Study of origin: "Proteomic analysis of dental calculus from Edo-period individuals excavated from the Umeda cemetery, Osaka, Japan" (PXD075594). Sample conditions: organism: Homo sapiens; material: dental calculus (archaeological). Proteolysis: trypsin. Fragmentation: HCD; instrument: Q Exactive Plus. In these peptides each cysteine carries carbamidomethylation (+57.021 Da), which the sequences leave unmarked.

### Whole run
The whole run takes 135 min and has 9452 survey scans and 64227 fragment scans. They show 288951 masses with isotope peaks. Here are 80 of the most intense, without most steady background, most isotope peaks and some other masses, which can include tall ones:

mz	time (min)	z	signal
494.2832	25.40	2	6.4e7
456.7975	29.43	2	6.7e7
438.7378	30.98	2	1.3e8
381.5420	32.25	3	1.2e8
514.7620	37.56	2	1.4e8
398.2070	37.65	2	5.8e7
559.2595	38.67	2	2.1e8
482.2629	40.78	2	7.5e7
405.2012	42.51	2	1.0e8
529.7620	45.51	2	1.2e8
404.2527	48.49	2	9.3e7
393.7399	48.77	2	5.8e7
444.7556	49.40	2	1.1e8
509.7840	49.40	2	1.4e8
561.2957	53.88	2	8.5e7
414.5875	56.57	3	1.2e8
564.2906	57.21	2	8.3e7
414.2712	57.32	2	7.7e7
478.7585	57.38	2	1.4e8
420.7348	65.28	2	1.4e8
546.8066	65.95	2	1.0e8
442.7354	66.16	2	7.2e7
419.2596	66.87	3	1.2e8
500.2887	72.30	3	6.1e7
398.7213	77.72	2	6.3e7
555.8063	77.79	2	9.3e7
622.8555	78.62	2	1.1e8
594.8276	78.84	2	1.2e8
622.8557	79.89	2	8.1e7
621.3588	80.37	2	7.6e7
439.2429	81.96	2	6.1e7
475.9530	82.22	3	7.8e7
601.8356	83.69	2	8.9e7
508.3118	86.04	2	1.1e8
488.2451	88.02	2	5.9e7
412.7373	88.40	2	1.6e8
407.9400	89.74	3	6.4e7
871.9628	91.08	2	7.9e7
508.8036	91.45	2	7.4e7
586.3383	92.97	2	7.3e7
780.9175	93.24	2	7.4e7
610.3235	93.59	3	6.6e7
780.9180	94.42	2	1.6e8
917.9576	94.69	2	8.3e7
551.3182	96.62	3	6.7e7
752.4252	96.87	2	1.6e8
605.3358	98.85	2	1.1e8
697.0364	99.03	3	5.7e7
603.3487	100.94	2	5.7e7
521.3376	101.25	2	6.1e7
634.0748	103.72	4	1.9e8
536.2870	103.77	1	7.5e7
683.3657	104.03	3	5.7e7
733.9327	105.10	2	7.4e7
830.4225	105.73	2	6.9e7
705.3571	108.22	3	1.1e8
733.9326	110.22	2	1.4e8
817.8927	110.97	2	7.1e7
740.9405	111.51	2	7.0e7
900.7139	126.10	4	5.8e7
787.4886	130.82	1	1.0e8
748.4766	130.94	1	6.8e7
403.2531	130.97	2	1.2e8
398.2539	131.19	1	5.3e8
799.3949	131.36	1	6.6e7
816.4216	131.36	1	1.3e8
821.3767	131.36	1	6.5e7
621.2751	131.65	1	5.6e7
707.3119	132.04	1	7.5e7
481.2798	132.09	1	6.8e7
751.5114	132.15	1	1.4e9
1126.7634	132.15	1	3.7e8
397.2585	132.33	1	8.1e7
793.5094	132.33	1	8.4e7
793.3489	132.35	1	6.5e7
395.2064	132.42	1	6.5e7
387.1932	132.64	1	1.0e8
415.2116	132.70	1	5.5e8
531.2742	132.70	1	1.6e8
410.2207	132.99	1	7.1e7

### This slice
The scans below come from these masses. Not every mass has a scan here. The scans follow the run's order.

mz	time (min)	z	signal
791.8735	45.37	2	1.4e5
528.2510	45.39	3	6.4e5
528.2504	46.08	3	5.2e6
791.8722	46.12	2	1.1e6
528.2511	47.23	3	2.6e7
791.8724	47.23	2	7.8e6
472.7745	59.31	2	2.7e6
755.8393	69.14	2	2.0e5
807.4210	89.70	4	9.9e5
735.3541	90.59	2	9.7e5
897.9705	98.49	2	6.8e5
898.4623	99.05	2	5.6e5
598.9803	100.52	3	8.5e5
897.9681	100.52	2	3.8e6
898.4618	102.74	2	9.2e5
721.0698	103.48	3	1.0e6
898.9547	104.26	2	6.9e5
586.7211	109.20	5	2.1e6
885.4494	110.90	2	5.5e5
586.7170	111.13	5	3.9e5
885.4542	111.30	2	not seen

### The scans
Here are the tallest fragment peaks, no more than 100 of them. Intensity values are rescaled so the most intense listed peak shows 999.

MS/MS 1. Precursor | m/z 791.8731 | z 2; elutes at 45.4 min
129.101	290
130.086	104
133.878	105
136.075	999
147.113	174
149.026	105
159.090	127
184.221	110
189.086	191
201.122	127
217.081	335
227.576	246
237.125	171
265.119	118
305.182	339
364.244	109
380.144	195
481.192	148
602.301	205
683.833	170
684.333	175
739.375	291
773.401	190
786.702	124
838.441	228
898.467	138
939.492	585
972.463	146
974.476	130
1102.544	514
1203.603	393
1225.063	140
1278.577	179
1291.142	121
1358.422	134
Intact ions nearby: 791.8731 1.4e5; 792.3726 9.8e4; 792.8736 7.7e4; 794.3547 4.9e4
Putative peptide: TDYTYTVYRDGTK
Estimated confidence: confident
Lower-ranked matches: none found
Peak labels: 129.101: y1-H2O | 130.086: y1-NH3 | 136.075: Imm-Y | 147.113: y1 | 189.086: a2 | 201.122: int TV | 217.081: b2 | 237.125: int YT-CO | 265.119: int YT | 305.182: y3 | 380.144: b3 | 481.192: b4 | 602.301: y10^2+ | 683.833: y11^2+ | 684.333: y11^2+ isotope | 739.375: y6 | 838.441: y7 | 939.492: y8 | 1102.544: y9 | 1203.603: y10 | 1278.577: b10

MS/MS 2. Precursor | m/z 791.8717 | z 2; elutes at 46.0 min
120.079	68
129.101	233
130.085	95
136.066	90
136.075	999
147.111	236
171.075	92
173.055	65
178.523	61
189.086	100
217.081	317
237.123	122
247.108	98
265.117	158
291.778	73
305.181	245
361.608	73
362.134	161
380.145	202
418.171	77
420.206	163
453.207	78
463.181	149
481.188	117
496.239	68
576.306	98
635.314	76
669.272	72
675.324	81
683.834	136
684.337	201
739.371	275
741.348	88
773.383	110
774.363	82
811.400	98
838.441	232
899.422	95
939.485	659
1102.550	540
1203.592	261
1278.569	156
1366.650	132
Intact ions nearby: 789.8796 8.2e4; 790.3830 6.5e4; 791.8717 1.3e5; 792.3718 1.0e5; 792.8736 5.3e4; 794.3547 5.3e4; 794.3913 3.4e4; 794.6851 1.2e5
Same precursor as scan 1. The peaks in common include scan 1's y1, y3, y6, y7, y8, y9, y10 and y11^2+.
Putative peptide: TDYTYTVYRDGTK
Estimated confidence: confident
Lower-ranked matches: none found
Peak labels: 129.101: y1-H2O | 130.085: y1-NH3 | 136.075: Imm-Y | 147.111: y1 | 173.055: int DG | 189.086: a2 | 217.081: b2 | 237.123: int YT-CO | 247.108: int YT-H2O | 265.117: int YT | 305.181: y3 | 362.134: b3-H2O | 380.145: b3 | 420.206: y4 | 463.181: b4-H2O | 481.188: b4 | 576.306: y5 | 675.324: y11-NH3^2+ | 683.834: y11^2+ | 684.337: y11^2+ isotope | 739.371: y6 | 741.348: y12^2+ | 838.441: y7 | 939.485: y8 | 1102.550: y9 | 1203.592: y10 | 1278.569: b10 | 1366.650: y11

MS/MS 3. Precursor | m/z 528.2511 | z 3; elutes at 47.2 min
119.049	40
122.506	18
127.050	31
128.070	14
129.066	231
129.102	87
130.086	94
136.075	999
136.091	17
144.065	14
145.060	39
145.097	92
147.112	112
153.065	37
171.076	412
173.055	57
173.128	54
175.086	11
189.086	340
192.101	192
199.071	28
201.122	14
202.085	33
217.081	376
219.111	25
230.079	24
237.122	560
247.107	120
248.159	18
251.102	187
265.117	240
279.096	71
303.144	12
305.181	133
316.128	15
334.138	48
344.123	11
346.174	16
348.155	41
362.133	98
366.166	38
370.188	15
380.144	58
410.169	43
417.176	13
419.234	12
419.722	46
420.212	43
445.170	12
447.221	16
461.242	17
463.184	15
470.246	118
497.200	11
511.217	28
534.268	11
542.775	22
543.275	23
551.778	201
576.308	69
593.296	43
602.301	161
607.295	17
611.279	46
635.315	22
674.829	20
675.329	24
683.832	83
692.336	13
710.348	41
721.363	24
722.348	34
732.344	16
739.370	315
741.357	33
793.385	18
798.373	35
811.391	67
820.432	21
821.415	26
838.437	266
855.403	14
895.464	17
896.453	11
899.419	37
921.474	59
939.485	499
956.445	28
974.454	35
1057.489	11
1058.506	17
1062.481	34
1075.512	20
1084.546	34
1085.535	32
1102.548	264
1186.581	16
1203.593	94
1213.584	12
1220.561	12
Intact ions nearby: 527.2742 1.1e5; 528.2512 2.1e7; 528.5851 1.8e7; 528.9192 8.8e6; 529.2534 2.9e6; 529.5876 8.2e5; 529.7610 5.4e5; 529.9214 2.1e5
Same neutral mass as scan 1, in a different charge state, but 2 min later. Shared peaks include scan 1's y3, y6, y7, y8, y9, y10, y10^2+ and y11^2+.
Putative peptide: TDYTYTVYRDGTK
Estimated confidence: confident
Lower-ranked matches: none found
Peak labels: 129.102: y1-H2O | 130.086: y1-NH3 | 136.075: Imm-Y | 145.060: int DG-CO | 147.112: y1 | 173.055: int DG | 173.128: int TV-CO | 189.086: a2 | 199.071: b2-H2O | 201.122: int TV | 217.081: b2 | 237.122: int YT-CO | 247.107: int YT-H2O | 248.159: y2 | 251.102: int DY-CO | 265.117: int YT | 279.096: int DY | 305.181: y3 | 348.155: int TYT-H2O | 362.133: b3-H2O | 366.166: int TYT | 370.188: y6^2+ | 380.144: b3 | 419.722: y7^2+ | 461.242: y8-H2O^2+ | 463.184: b4-H2O | 470.246: y8^2+ | 534.268: int VYRD | 542.775: y9-H2O^2+ | 543.275: y9-H2O^2+ isotope | 551.778: y9^2+ | 576.308: y5 | 593.296: y10-H2O^2+ | 602.301: y10^2+ | 674.829: y11-H2O^2+ | 675.329: y11-H2O^2+ isotope | 683.832: y11^2+ | 721.363: y6-H2O | 722.348: y6-NH3 | 732.344: y12-H2O^2+ | 739.370: y6 | 820.432: y7-H2O | 821.415: y7-NH3 | 838.437: y7 | 921.474: y8-H2O | 939.485: y8 | 1084.546: y9-H2O | 1102.548: y9 | 1203.593: y10

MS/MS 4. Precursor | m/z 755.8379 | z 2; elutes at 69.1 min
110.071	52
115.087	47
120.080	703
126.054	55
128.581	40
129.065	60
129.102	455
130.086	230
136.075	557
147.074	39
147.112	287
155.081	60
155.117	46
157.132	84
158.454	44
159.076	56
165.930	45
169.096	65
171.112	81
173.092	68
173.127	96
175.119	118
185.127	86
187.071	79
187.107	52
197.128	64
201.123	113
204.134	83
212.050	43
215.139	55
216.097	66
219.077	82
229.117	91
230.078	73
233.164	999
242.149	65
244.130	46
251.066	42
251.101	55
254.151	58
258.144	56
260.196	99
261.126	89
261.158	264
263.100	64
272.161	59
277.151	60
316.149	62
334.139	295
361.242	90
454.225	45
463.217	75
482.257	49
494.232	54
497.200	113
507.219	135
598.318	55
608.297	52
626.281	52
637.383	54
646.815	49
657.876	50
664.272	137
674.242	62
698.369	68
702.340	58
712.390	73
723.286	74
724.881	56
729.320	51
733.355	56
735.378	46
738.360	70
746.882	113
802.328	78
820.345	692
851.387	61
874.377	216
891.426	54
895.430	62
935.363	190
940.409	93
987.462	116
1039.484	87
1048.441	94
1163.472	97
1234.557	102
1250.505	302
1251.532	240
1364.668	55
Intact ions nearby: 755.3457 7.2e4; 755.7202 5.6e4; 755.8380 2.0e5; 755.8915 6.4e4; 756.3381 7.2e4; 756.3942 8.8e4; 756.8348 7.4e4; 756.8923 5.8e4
Putative peptide: FISN(+0.98)IDPTDCAEK
Estimated confidence: confident
Lower-ranked matches: none found
Peak labels: 120.080: Imm-F | 129.102: y1-H2O | 130.086: y1-NH3 | 147.112: y1 | 233.164: a2 | 258.144: y2-H2O | 261.158: b2 | 316.149: int ISN(+0.98) | 463.217: b4 | 507.219: y4 | 674.242: int PTDCAE | 723.286: y6 | 802.328: y7-H2O | 820.345: y7 | 935.363: y8 | 1048.441: y9 | 1163.472: y10 | 1250.505: y11

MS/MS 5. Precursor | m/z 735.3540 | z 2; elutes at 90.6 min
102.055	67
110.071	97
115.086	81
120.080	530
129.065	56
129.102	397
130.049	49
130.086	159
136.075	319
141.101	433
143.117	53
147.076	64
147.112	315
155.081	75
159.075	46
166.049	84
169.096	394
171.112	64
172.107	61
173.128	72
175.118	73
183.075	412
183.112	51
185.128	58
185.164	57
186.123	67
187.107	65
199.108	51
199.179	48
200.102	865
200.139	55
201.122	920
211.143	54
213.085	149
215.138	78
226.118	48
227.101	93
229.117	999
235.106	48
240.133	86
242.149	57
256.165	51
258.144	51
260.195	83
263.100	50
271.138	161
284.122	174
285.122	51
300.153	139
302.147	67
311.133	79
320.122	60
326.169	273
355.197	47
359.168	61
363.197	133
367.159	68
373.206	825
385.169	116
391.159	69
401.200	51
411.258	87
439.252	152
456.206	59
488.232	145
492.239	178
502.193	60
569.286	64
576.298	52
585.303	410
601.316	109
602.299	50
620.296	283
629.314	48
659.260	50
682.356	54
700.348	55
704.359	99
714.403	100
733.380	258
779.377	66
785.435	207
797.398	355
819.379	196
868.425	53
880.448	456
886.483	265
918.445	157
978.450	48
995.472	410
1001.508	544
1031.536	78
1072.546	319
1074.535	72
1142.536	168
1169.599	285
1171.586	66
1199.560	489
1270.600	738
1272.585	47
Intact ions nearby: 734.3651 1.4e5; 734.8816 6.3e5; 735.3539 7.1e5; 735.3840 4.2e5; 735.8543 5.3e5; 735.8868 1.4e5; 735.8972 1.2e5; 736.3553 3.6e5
Putative peptide: AQAGFDFLQERTS
Estimated confidence: confident
Lower-ranked matches: none found
Peak labels: 102.055: Imm-E | 120.080: Imm-F | 172.107: a2 | 183.075: b2-NH3 | 200.102: b2 | 271.138: b3 | 311.133: b4-NH3 | 320.122: int GFD | 363.197: y3 | 391.159: int AGFD | 492.239: y4 | 620.296: y5 | 733.380: y6 | 880.448: y7 | 995.472: y8 | 1142.536: y9 | 1199.560: y10 | 1270.600: y11

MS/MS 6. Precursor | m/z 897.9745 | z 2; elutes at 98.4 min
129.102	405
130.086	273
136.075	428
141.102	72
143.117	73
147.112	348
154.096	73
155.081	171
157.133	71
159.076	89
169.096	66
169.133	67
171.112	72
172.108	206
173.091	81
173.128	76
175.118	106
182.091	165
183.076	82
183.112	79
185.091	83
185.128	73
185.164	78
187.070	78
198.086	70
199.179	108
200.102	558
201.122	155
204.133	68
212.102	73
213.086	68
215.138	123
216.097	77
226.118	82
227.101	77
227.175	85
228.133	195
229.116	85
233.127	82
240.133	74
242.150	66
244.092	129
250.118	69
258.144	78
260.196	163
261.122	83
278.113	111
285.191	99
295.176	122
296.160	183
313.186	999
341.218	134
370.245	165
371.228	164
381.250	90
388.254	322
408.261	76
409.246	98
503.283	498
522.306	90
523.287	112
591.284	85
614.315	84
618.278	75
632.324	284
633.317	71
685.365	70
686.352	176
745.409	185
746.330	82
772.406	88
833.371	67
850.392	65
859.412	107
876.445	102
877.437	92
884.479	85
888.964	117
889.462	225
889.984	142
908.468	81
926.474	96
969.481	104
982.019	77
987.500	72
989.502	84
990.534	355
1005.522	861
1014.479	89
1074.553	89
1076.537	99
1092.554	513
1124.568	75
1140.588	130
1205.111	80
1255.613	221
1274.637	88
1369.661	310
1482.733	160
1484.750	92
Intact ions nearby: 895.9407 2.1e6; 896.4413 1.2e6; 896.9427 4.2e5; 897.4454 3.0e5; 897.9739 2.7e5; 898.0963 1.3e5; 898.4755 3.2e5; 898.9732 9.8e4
Putative peptide: QALINYSPYLEDQIK
Estimated confidence: fairly confident
Lower-ranked matches: none found
Peak labels: 129.102: y1-H2O | 130.086: y1-NH3 | 136.075: Imm-Y | 147.112: y1 | 157.133: int AL-CO | 172.108: a2 | 182.091: b2-H2O | 183.076: b2-NH3 | 185.091: int SP | 185.128: int AL | 199.179: int LI-CO | 200.102: b2 | 216.097: int DQ-CO | 227.175: int LI | 228.133: int IN | 233.127: int PY-CO | 242.150: int QI | 244.092: int DQ | 250.118: int NY-CO | 260.196: y2 | 261.122: int PY | 278.113: int NY | 285.191: a3 | 295.176: b3-H2O | 296.160: b3-NH3 | 313.186: b3 | 341.218: int LIN | 370.245: y3-H2O | 371.228: y3-NH3 | 388.254: y3 | 408.261: b4-H2O | 409.246: b4-NH3 | 503.283: y4 | 522.306: b5-H2O | 523.287: b5-NH3 | 614.315: y5-H2O | 618.278: int PYLED | 632.324: y5 | 685.365: b6-H2O | 686.352: b6-NH3 | 745.409: y6 | 746.330: int PYLEDQ | 888.964: prec-H2O^2+ | 889.462: prec-H2O^2+ isotope | 908.468: y7 | 1005.522: y8 | 1092.554: y9 | 1255.613: y10 | 1274.637: b11-H2O | 1369.661: y11 | 1482.733: y12

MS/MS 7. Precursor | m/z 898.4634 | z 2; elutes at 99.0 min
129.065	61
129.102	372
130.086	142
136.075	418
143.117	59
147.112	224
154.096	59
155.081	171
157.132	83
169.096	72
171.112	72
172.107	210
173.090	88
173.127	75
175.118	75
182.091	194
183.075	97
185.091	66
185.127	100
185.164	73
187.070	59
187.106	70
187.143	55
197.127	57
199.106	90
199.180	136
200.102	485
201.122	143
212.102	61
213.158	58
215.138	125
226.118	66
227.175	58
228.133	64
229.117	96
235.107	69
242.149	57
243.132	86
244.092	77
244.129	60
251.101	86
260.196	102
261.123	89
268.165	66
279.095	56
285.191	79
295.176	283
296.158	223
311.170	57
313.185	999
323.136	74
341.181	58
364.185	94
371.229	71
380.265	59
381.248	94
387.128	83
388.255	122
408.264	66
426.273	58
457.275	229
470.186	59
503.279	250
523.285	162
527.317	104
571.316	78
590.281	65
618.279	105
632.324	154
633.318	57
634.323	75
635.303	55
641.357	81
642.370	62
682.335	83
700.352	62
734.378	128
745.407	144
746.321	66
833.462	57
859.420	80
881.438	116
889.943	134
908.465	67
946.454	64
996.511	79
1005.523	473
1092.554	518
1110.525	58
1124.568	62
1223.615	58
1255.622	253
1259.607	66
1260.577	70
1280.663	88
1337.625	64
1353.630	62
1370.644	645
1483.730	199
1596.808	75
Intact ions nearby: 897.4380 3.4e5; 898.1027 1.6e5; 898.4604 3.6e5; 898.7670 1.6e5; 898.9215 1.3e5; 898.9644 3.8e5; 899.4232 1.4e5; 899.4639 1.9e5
Relative to scan 6, this peptide measures about 0.98 Da heavier. Recurring here: scan 6's y3, y4, y5, y6, y7, y8, y9 and y10. Moved by the same mass: that scan's y11 to 1370.644, y12 to 1483.730.
Putative peptide: QALIN(+0.98)YSPYLEDQIK
Estimated confidence: confident
Lower-ranked matches: none found
Peak labels: 129.102: y1-H2O | 130.086: y1-NH3 | 136.075: Imm-Y | 147.112: y1 | 157.132: int AL-CO | 172.107: a2 | 182.091: b2-H2O | 183.075: b2-NH3 | 185.091: int SP | 185.127: int AL | 199.180: int LI-CO | 200.102: b2 | 201.122: int IN(+0.98)-CO | 215.138: int LE-CO | 227.175: int LI | 229.117: int IN(+0.98) | 242.149: int QI | 243.132: int LE | 244.092: int DQ | 251.101: int YS | 260.196: y2 | 261.123: int PY | 279.095: int N(+0.98)Y | 285.191: a3 | 295.176: b3-H2O | 296.158: b3-NH3 | 313.185: b3 | 371.229: y3-NH3 | 388.255: y3 | 408.264: b4-H2O | 426.273: b4 | 503.279: y4 | 523.285: b5-H2O | 618.279: int PYLED | 632.324: y5 | 745.407: y6 | 889.943: prec-NH3^2+ | 908.465: y7 | 1005.523: y8 | 1092.554: y9 | 1255.622: y10 | 1353.630: y11-NH3 | 1370.644: y11 | 1483.730: y12 | 1596.808: y13

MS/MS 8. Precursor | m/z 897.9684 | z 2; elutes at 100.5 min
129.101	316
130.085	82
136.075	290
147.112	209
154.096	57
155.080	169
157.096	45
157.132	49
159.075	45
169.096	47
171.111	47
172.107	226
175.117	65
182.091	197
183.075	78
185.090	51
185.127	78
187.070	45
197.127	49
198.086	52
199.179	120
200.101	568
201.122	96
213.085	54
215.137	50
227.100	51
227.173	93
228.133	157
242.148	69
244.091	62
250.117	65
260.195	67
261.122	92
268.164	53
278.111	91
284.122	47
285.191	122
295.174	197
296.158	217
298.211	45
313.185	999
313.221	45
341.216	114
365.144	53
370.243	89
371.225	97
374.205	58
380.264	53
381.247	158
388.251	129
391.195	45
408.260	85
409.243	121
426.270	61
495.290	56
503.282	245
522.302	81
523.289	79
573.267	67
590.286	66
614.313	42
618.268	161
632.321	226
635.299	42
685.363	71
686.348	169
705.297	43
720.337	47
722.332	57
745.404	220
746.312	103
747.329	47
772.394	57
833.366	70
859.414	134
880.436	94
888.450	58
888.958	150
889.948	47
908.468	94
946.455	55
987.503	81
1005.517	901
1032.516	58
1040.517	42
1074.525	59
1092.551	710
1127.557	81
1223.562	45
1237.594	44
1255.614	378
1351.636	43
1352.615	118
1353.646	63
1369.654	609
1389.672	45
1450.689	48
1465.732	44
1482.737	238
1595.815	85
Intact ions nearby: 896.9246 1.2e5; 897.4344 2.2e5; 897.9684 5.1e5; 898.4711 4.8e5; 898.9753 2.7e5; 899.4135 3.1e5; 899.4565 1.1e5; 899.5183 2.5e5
The same precursor as scan 6, but 2 min later. The peaks in common include scan 6's y5, y6, y7, y8, y9, y10, y11 and y12.
Putative peptide: QALINYSPYLEDQIK
Estimated confidence: confident
Lower-ranked matches: none found
Peak labels: 129.101: y1-H2O | 130.085: y1-NH3 | 136.075: Imm-Y | 147.112: y1 | 157.096: int SP-CO | 157.132: int AL-CO | 172.107: a2 | 182.091: b2-H2O | 183.075: b2-NH3 | 185.090: int SP | 185.127: int AL | 199.179: int LI-CO | 200.101: b2 | 227.173: int LI | 228.133: int IN | 242.148: int QI | 244.091: int DQ | 250.117: int NY-CO | 260.195: y2 | 261.122: int PY | 278.111: int NY | 285.191: a3 | 295.174: b3-H2O | 296.158: b3-NH3 | 298.211: int ALI | 313.185: b3 | 341.216: int LIN | 365.144: int NYS | 370.243: y3-H2O | 371.225: y3-NH3 | 374.205: int PYL | 388.251: y3 | 391.195: int INY | 408.260: b4-H2O | 409.243: b4-NH3 | 426.270: b4 | 503.282: y4 | 522.302: b5-H2O | 523.289: b5-NH3 | 614.313: y5-H2O | 618.268: int PYLED | 632.321: y5 | 685.363: b6-H2O | 686.348: b6-NH3 | 745.404: y6 | 772.394: b7-H2O | 888.958: prec-H2O^2+ | 908.468: y7 | 987.503: y8-H2O | 1005.517: y8 | 1032.516: b9-H2O | 1092.551: y9 | 1237.594: y10-H2O | 1255.614: y10 | 1351.636: y11-H2O | 1369.654: y11 | 1482.737: y12 | 1595.815: y13

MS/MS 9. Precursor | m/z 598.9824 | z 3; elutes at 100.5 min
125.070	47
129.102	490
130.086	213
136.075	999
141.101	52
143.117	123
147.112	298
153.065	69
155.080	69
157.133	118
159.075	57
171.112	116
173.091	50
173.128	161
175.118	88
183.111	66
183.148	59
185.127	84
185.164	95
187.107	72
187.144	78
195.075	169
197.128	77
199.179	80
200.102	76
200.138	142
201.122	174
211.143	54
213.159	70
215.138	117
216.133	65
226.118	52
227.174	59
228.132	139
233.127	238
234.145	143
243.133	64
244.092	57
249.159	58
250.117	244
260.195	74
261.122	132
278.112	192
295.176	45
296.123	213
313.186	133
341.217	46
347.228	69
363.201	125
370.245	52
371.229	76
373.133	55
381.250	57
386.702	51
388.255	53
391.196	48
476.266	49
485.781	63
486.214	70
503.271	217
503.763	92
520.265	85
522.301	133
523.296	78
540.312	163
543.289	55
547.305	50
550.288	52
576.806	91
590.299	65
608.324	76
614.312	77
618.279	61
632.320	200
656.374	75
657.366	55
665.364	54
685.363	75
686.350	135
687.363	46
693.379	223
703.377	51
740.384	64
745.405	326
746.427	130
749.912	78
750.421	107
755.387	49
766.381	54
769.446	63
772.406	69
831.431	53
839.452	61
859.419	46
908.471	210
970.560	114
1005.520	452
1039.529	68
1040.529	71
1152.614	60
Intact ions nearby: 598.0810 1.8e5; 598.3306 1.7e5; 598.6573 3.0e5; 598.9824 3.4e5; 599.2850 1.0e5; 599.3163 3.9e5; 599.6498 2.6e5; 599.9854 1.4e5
The same neutral mass as scan 8, at another charge and at about the same time. Recurring here: scan 8's b3, y1, y2, y3, y5, y6, y7 and y8.
Putative peptide: QALINYSPYLEDQIK
Estimated confidence: confident
Lower-ranked matches: none found
Peak labels: 129.102: y1-H2O | 130.086: y1-NH3 | 136.075: Imm-Y | 147.112: y1 | 200.102: b2 | 260.195: y2 | 295.176: b3-H2O | 313.186: b3 | 341.217: int LIN | 370.245: y3-H2O | 371.229: y3-NH3 | 373.133: int EDQ | 388.255: y3 | 391.196: int INY | 486.214: int LEDQ | 522.301: b5-H2O | 540.312: b5 | 614.312: y5-H2O | 632.320: y5 | 685.363: b6-H2O | 686.350: b6-NH3 | 703.377: b6 | 745.405: y6 | 908.471: y7 | 1005.520: y8

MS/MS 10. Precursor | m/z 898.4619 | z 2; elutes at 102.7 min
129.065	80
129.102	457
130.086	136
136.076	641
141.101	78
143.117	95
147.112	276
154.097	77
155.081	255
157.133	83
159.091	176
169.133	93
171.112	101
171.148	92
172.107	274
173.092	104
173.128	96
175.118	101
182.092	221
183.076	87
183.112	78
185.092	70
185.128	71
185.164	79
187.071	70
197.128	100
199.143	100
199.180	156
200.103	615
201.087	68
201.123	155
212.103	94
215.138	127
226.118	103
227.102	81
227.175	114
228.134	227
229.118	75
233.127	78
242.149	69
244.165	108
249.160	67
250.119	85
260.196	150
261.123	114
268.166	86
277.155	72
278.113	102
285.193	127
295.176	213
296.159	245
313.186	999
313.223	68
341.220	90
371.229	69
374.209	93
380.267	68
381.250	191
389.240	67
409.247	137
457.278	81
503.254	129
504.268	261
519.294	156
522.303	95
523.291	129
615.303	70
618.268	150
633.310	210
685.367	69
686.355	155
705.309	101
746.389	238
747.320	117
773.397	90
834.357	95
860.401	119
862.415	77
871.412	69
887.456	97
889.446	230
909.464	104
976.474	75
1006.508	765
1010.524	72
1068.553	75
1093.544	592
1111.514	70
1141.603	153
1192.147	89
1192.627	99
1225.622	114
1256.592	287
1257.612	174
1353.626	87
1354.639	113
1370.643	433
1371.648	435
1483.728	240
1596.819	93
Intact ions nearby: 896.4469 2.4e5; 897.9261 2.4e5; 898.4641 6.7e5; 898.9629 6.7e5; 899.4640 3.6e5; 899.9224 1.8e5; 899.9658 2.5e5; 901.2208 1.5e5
The same precursor as scan 7, but 4 min later. A modification may sit on another residue here, which would move the fragments between the two sites. Recurring here: that scan's b2, b3, y1, y2, y11, y12 and y13.
Putative peptide: QALINYSPYLEDQ(+0.98)IK
Estimated confidence: confident
Lower-ranked matches: none found
Peak labels: 129.102: y1-H2O | 130.086: y1-NH3 | 136.076: Imm-Y | 147.112: y1 | 157.133: int AL-CO | 172.107: a2 | 182.092: b2-H2O | 183.076: b2-NH3 | 185.092: int SP | 185.128: int AL | 199.180: int LI-CO | 200.103: b2 | 227.175: int LI | 228.134: int IN | 233.127: int PY-CO | 249.160: int YL-CO | 250.119: int NY-CO | 260.196: y2 | 261.123: int PY | 277.155: int YL | 278.113: int NY | 285.193: a3 | 295.176: b3-H2O | 296.159: b3-NH3 | 313.186: b3 | 341.220: int LIN | 371.229: y3-H2O | 374.209: int PYL | 389.240: y3 | 409.247: b4-NH3 | 504.268: y4 | 522.303: b5-H2O | 523.291: b5-NH3 | 615.303: y5-H2O | 633.310: y5 | 685.367: b6-H2O | 686.355: b6-NH3 | 746.389: y6 | 747.320: int PYLEDQ(+0.98) | 887.456: b8 | 889.446: prec-H2O^2+ | 909.464: y7 | 1006.508: y8 | 1093.544: y9 | 1256.592: y10 | 1353.626: y11-NH3 | 1354.639: y11-NH3 isotope | 1370.643: y11 | 1371.648: y11 isotope | 1483.728: y12 | 1596.819: y13

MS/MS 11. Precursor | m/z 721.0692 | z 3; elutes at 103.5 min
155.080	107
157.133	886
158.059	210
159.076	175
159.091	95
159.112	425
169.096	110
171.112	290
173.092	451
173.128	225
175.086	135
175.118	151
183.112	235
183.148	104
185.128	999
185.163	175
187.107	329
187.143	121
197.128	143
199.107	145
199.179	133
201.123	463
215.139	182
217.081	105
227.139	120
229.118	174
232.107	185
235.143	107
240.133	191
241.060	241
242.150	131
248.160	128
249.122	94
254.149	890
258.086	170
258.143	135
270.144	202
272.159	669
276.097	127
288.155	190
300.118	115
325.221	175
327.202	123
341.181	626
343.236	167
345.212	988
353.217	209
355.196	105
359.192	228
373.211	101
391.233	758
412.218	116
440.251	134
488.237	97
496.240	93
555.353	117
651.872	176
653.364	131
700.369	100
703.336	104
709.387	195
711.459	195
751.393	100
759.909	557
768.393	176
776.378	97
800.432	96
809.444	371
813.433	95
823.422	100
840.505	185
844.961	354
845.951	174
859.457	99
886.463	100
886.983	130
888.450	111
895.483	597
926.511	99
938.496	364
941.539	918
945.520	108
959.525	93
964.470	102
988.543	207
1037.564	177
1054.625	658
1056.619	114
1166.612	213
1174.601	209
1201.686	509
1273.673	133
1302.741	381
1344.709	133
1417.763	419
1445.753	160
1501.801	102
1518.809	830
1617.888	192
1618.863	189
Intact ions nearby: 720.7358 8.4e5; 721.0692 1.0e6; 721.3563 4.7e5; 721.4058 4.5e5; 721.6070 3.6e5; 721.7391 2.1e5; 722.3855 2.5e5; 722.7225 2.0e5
Putative peptide: IASVTAVTDTFITERPIPTK with an M+1 precursor
Estimated confidence: fairly confident
Lower-ranked matches: none found
Peak labels: 155.080: int TA-H2O | 157.133: a2 | 159.076: int AS | 159.112: int SV-CO | 169.096: int SV-H2O | 171.112: int AV | 173.092: int TA | 173.128: int VT-CO | 183.112: int VT-H2O | 185.128: b2 | 187.107: int SV | 187.143: int IT-CO | 197.128: int IT-H2O | 199.107: int PT | 201.123: int VT | 215.139: int IT | 217.081: int TD | 240.133: int ASV-H2O | 248.160: y2 | 249.122: int TF | 254.149: b3-H2O | 258.143: int ASV | 270.144: int SVT-H2O | 272.159: b3 | 288.155: int SVT | 327.202: y3-H2O | 345.212: y3 | 353.217: b4-H2O | 359.192: int ASVT | 555.353: y5 | 651.872: y11^2+ | 709.387: y12^2+ | 751.393: y13-NH3^2+ | 759.909: y13^2+ | 800.432: y14-H2O^2+ | 809.444: y14^2+ | 844.961: y15^2+ | 895.483: y16^2+ | 941.539: y8 | 988.543: y18^2+ | 1054.625: y9 | 1201.686: y10 | 1302.741: y11 | 1417.763: y12 | 1518.809: y13 | 1617.888: y14

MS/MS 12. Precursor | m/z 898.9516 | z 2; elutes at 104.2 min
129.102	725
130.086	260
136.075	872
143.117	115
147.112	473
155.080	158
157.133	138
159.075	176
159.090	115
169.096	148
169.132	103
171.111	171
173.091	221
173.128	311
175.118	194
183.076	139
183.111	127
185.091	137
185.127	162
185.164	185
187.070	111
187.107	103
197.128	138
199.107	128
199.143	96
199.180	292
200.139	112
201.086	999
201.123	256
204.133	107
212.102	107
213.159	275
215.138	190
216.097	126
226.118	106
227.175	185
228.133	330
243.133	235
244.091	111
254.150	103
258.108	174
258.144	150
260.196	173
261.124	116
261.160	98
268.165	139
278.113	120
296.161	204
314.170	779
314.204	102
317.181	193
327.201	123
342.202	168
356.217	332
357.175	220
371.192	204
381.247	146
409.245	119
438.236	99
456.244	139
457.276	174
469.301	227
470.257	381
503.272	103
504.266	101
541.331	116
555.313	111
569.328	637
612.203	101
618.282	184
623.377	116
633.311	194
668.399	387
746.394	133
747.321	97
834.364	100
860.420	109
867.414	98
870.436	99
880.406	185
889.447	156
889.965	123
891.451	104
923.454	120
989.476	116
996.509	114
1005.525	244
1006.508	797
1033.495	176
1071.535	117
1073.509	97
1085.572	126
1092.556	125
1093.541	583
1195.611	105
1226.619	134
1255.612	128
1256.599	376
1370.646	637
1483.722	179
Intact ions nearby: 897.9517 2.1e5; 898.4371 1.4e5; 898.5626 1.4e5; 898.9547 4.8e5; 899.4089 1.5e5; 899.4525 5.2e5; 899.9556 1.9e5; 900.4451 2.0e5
Against scan 7, the neutral mass is about 0.98 Da heavier. The peaks in common include that scan's y1, y2, y11 and y12. Moved by the same mass: that scan's b3 to 314.170, y4 to 504.266, y5 to 633.311, y6 to 746.394, y8 to 1006.508.
Putative peptide: Q(+0.98)ALINYSPYLEDQ(+0.98)IK
Estimated confidence: confident
Lower-ranked matches: none found
Peak labels: 129.102: y1-H2O | 130.086: y1-NH3 | 136.075: Imm-Y | 147.112: y1 | 173.091: a2 | 183.076: b2-H2O | 201.086: b2 | 260.196: y2 | 296.161: b3-H2O | 314.170: b3 | 409.245: b4-H2O | 504.266: y4 | 633.311: y5 | 746.394: y6 | 747.321: int PYLEDQ(+0.98) | 870.436: b8-H2O | 891.451: y7-H2O | 989.476: y8-NH3 | 1006.508: y8 | 1033.495: b9-H2O | 1093.541: y9 | 1256.599: y10 | 1370.646: y11 | 1483.722: y12

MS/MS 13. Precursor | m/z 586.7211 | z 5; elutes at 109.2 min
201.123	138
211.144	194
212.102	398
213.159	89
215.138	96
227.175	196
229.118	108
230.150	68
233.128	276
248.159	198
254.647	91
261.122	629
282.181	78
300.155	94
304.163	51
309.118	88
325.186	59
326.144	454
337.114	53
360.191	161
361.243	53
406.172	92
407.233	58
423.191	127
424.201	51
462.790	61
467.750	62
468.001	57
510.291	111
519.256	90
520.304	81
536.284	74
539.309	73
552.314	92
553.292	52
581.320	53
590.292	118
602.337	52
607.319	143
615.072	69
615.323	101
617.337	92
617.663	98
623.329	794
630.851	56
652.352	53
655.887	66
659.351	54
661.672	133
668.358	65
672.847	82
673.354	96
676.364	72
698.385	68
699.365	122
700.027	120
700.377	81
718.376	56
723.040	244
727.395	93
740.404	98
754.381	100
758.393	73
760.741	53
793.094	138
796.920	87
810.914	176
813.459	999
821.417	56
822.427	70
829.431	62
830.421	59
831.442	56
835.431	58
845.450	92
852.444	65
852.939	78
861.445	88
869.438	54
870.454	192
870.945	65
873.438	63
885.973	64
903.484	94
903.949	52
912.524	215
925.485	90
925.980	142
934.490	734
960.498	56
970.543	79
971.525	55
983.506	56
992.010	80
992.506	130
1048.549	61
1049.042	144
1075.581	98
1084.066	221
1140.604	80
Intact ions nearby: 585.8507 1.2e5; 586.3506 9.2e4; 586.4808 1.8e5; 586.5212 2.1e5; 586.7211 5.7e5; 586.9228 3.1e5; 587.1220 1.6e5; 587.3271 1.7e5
Putative peptide: LLPNNPLALDPLGTSRERFYHYLTK with an M+1 precursor
Estimated confidence: fairly confident
Lower-ranked matches: none found
Peak labels: 227.175: b2 | 230.150: y2-H2O | 248.159: y2 | 282.181: int PLA | 300.155: int ALD | 325.186: int LPN | 326.144: int PNN | 361.243: y3 | 510.291: int PLALD | 536.284: int PNNPL | 552.314: b5 | 553.292: y13^3+ | 607.319: int PNNPLA | 623.329: y15^3+ | 661.672: y16^3+ | 699.365: y17^3+ | 723.040: y18^3+ | 760.741: y19^3+ | 793.094: y20^3+ | 829.431: y13^2+ | 885.973: y14^2+ | 925.485: y15-H2O^2+ | 925.980: y15-NH3^2+ | 934.490: y15^2+ | 970.543: b18-H2O^2+ | 983.506: y16-NH3^2+ | 992.010: y16^2+ | 992.506: y16^2+ isotope | 1048.549: y17^2+ | 1049.042: y17^2+ isotope | 1084.066: y18^2+ | 1140.604: y19^2+

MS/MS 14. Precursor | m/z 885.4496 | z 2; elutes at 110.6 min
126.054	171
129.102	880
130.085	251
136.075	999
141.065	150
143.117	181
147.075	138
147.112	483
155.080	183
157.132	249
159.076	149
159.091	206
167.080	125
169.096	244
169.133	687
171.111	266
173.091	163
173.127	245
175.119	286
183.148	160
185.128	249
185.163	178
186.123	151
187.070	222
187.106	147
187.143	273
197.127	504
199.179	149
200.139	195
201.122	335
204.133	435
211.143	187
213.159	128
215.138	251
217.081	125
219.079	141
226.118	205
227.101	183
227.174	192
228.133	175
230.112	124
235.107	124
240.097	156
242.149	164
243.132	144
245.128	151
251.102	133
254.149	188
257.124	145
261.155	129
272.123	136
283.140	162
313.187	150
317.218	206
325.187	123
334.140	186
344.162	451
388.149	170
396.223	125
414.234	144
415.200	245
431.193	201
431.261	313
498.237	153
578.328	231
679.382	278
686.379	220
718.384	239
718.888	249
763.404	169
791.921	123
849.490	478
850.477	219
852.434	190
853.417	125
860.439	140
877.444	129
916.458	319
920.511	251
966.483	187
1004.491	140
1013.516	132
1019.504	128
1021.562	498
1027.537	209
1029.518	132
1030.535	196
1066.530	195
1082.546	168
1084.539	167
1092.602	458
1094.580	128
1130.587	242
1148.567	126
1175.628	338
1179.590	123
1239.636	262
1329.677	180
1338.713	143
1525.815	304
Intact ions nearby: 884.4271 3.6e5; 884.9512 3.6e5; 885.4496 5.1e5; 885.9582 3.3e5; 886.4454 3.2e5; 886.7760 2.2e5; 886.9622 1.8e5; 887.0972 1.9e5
Putative peptide: ADFPVM(+15.99)ATAGLTFNLGK with an M+1 precursor
Estimated confidence: confident
Lower-ranked matches: none found
Peak labels: 129.102: y1-H2O | 130.085: y1-NH3 | 147.112: y1 | 159.076: a2 | 186.123: y2-H2O | 187.070: b2 | 187.106: y2-NH3 | 204.133: y2 | 230.112: int TAG | 242.149: int AGL | 317.218: y3 | 334.140: b3 | 344.162: int PVM(+15.99) | 414.234: y4-NH3 | 415.200: int PVM(+15.99)A | 431.193: b4 | 431.261: y4 | 578.328: y5 | 679.382: y6 | 718.384: y14^2+ | 718.888: y14^2+ isotope | 791.921: y15^2+ | 849.490: y8 | 920.511: y9 | 1021.562: y10 | 1092.602: y11 | 1239.636: y12 | 1338.713: y13

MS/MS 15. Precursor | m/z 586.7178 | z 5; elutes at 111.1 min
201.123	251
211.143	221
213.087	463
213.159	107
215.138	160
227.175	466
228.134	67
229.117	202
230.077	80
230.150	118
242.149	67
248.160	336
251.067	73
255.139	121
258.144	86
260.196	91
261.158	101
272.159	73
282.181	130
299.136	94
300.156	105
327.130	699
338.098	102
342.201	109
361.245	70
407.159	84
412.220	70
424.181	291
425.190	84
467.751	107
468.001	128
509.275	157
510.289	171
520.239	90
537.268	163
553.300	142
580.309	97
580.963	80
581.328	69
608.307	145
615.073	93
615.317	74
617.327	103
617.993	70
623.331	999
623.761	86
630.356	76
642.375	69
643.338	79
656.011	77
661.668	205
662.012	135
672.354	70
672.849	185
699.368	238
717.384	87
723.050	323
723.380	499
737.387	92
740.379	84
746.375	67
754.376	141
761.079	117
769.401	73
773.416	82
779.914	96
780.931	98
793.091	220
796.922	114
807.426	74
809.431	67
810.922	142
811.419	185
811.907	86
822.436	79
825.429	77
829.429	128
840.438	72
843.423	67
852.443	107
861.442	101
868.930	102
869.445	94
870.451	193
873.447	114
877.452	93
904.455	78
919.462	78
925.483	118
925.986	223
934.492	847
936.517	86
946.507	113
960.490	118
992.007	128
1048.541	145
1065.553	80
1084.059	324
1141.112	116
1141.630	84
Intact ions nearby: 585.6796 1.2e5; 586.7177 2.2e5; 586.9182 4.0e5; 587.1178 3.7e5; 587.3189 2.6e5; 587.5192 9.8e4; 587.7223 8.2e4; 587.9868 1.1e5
Putative peptide: LLPNN(+0.98)PLALDPLGTSRERFYHYLTK
Estimated confidence: tentative
Lower-ranked matches: LLPN(+0.98)NPLALDPLGTSRERFYHYLTK [tentative]
Peak labels (top candidate): 227.175: b2 | 230.150: y2-H2O | 248.160: y2 | 272.159: int LGT | 282.181: int PLA | 300.156: int ALD | 327.130: int PNN(+0.98) | 361.245: y3 | 424.181: int PNN(+0.98)P | 510.289: int PLALD | 537.268: int PNN(+0.98)PL | 553.300: b5 | 608.307: int PNN(+0.98)PLA | 623.331: y15^3+ | 661.668: y16^3+ | 699.368: y17^3+ | 723.050: y18^3+ | 723.380: y18^3+ isotope | 793.091: y20^3+ | 829.429: y13^2+ | 869.445: y22^3+ | 877.452: y14-NH3^2+ | 925.483: y15-H2O^2+ | 925.986: y15-NH3^2+ | 934.492: y15^2+ | 992.007: y16^2+ | 1048.541: y17^2+ | 1084.059: y18^2+ | 1141.630: b11-H2O

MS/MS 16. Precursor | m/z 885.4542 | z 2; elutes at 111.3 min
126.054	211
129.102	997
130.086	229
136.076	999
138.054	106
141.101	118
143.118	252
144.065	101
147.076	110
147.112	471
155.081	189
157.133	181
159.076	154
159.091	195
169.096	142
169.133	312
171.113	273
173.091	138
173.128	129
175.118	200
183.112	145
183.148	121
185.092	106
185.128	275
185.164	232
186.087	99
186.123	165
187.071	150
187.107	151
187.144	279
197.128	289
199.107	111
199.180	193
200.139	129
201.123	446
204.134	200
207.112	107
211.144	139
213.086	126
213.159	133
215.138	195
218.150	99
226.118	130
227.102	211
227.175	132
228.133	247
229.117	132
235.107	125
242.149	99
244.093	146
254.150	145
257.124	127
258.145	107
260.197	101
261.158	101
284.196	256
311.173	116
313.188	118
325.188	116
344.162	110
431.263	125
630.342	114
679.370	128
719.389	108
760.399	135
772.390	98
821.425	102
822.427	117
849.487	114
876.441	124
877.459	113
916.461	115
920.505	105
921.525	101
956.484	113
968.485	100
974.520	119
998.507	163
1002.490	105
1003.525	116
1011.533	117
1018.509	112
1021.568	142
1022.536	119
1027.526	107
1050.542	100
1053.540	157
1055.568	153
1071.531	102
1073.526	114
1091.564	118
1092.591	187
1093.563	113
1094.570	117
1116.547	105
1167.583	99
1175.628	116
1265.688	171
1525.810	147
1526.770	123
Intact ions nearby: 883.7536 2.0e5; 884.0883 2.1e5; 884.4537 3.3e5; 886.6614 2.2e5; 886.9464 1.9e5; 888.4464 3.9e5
Putative peptide: ADFPVM(+15.99)ATAGLTFNLGK with an M+1 precursor
Estimated confidence: fairly confident
Lower-ranked matches: none found
Peak labels: 129.102: y1-H2O | 130.086: y1-NH3 | 147.112: y1 | 159.076: a2 | 186.123: y2-H2O | 187.071: b2 | 187.107: y2-NH3 | 204.134: y2 | 431.263: y4 | 679.370: y6 | 849.487: y8 | 876.441: prec-NH3^2+ | 920.505: y9 | 1021.568: y10 | 1092.591: y11

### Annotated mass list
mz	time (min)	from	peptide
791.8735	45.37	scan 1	TDYTYTVYRDGTK
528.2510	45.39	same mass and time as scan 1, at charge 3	TDYTYTVYRDGTK
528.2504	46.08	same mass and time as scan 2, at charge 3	TDYTYTVYRDGTK
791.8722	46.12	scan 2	TDYTYTVYRDGTK
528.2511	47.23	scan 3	TDYTYTVYRDGTK
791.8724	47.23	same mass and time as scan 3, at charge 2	TDYTYTVYRDGTK
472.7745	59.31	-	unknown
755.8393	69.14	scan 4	FISN(+0.98)IDPTDCAEK
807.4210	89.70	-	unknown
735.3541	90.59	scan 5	AQAGFDFLQERTS
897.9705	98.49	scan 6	QALINYSPYLEDQIK
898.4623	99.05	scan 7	QALIN(+0.98)YSPYLEDQIK
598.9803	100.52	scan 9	QALINYSPYLEDQIK
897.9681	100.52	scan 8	QALINYSPYLEDQIK
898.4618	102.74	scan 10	QALINYSPYLEDQ(+0.98)IK
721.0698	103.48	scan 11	IASVTAVTDTFITERPIPTK with an M+1 precursor
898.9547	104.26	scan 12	Q(+0.98)ALINYSPYLEDQ(+0.98)IK
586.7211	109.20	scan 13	LLPNNPLALDPLGTSRERFYHYLTK with an M+1 precursor
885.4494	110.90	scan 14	ADFPVM(+15.99)ATAGLTFNLGK with an M+1 precursor
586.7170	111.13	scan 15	LLPNN(+0.98)PLALDPLGTSRERFYHYLTK (uncertain)
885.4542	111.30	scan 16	ADFPVM(+15.99)ATAGLTFNLGK with an M+1 precursor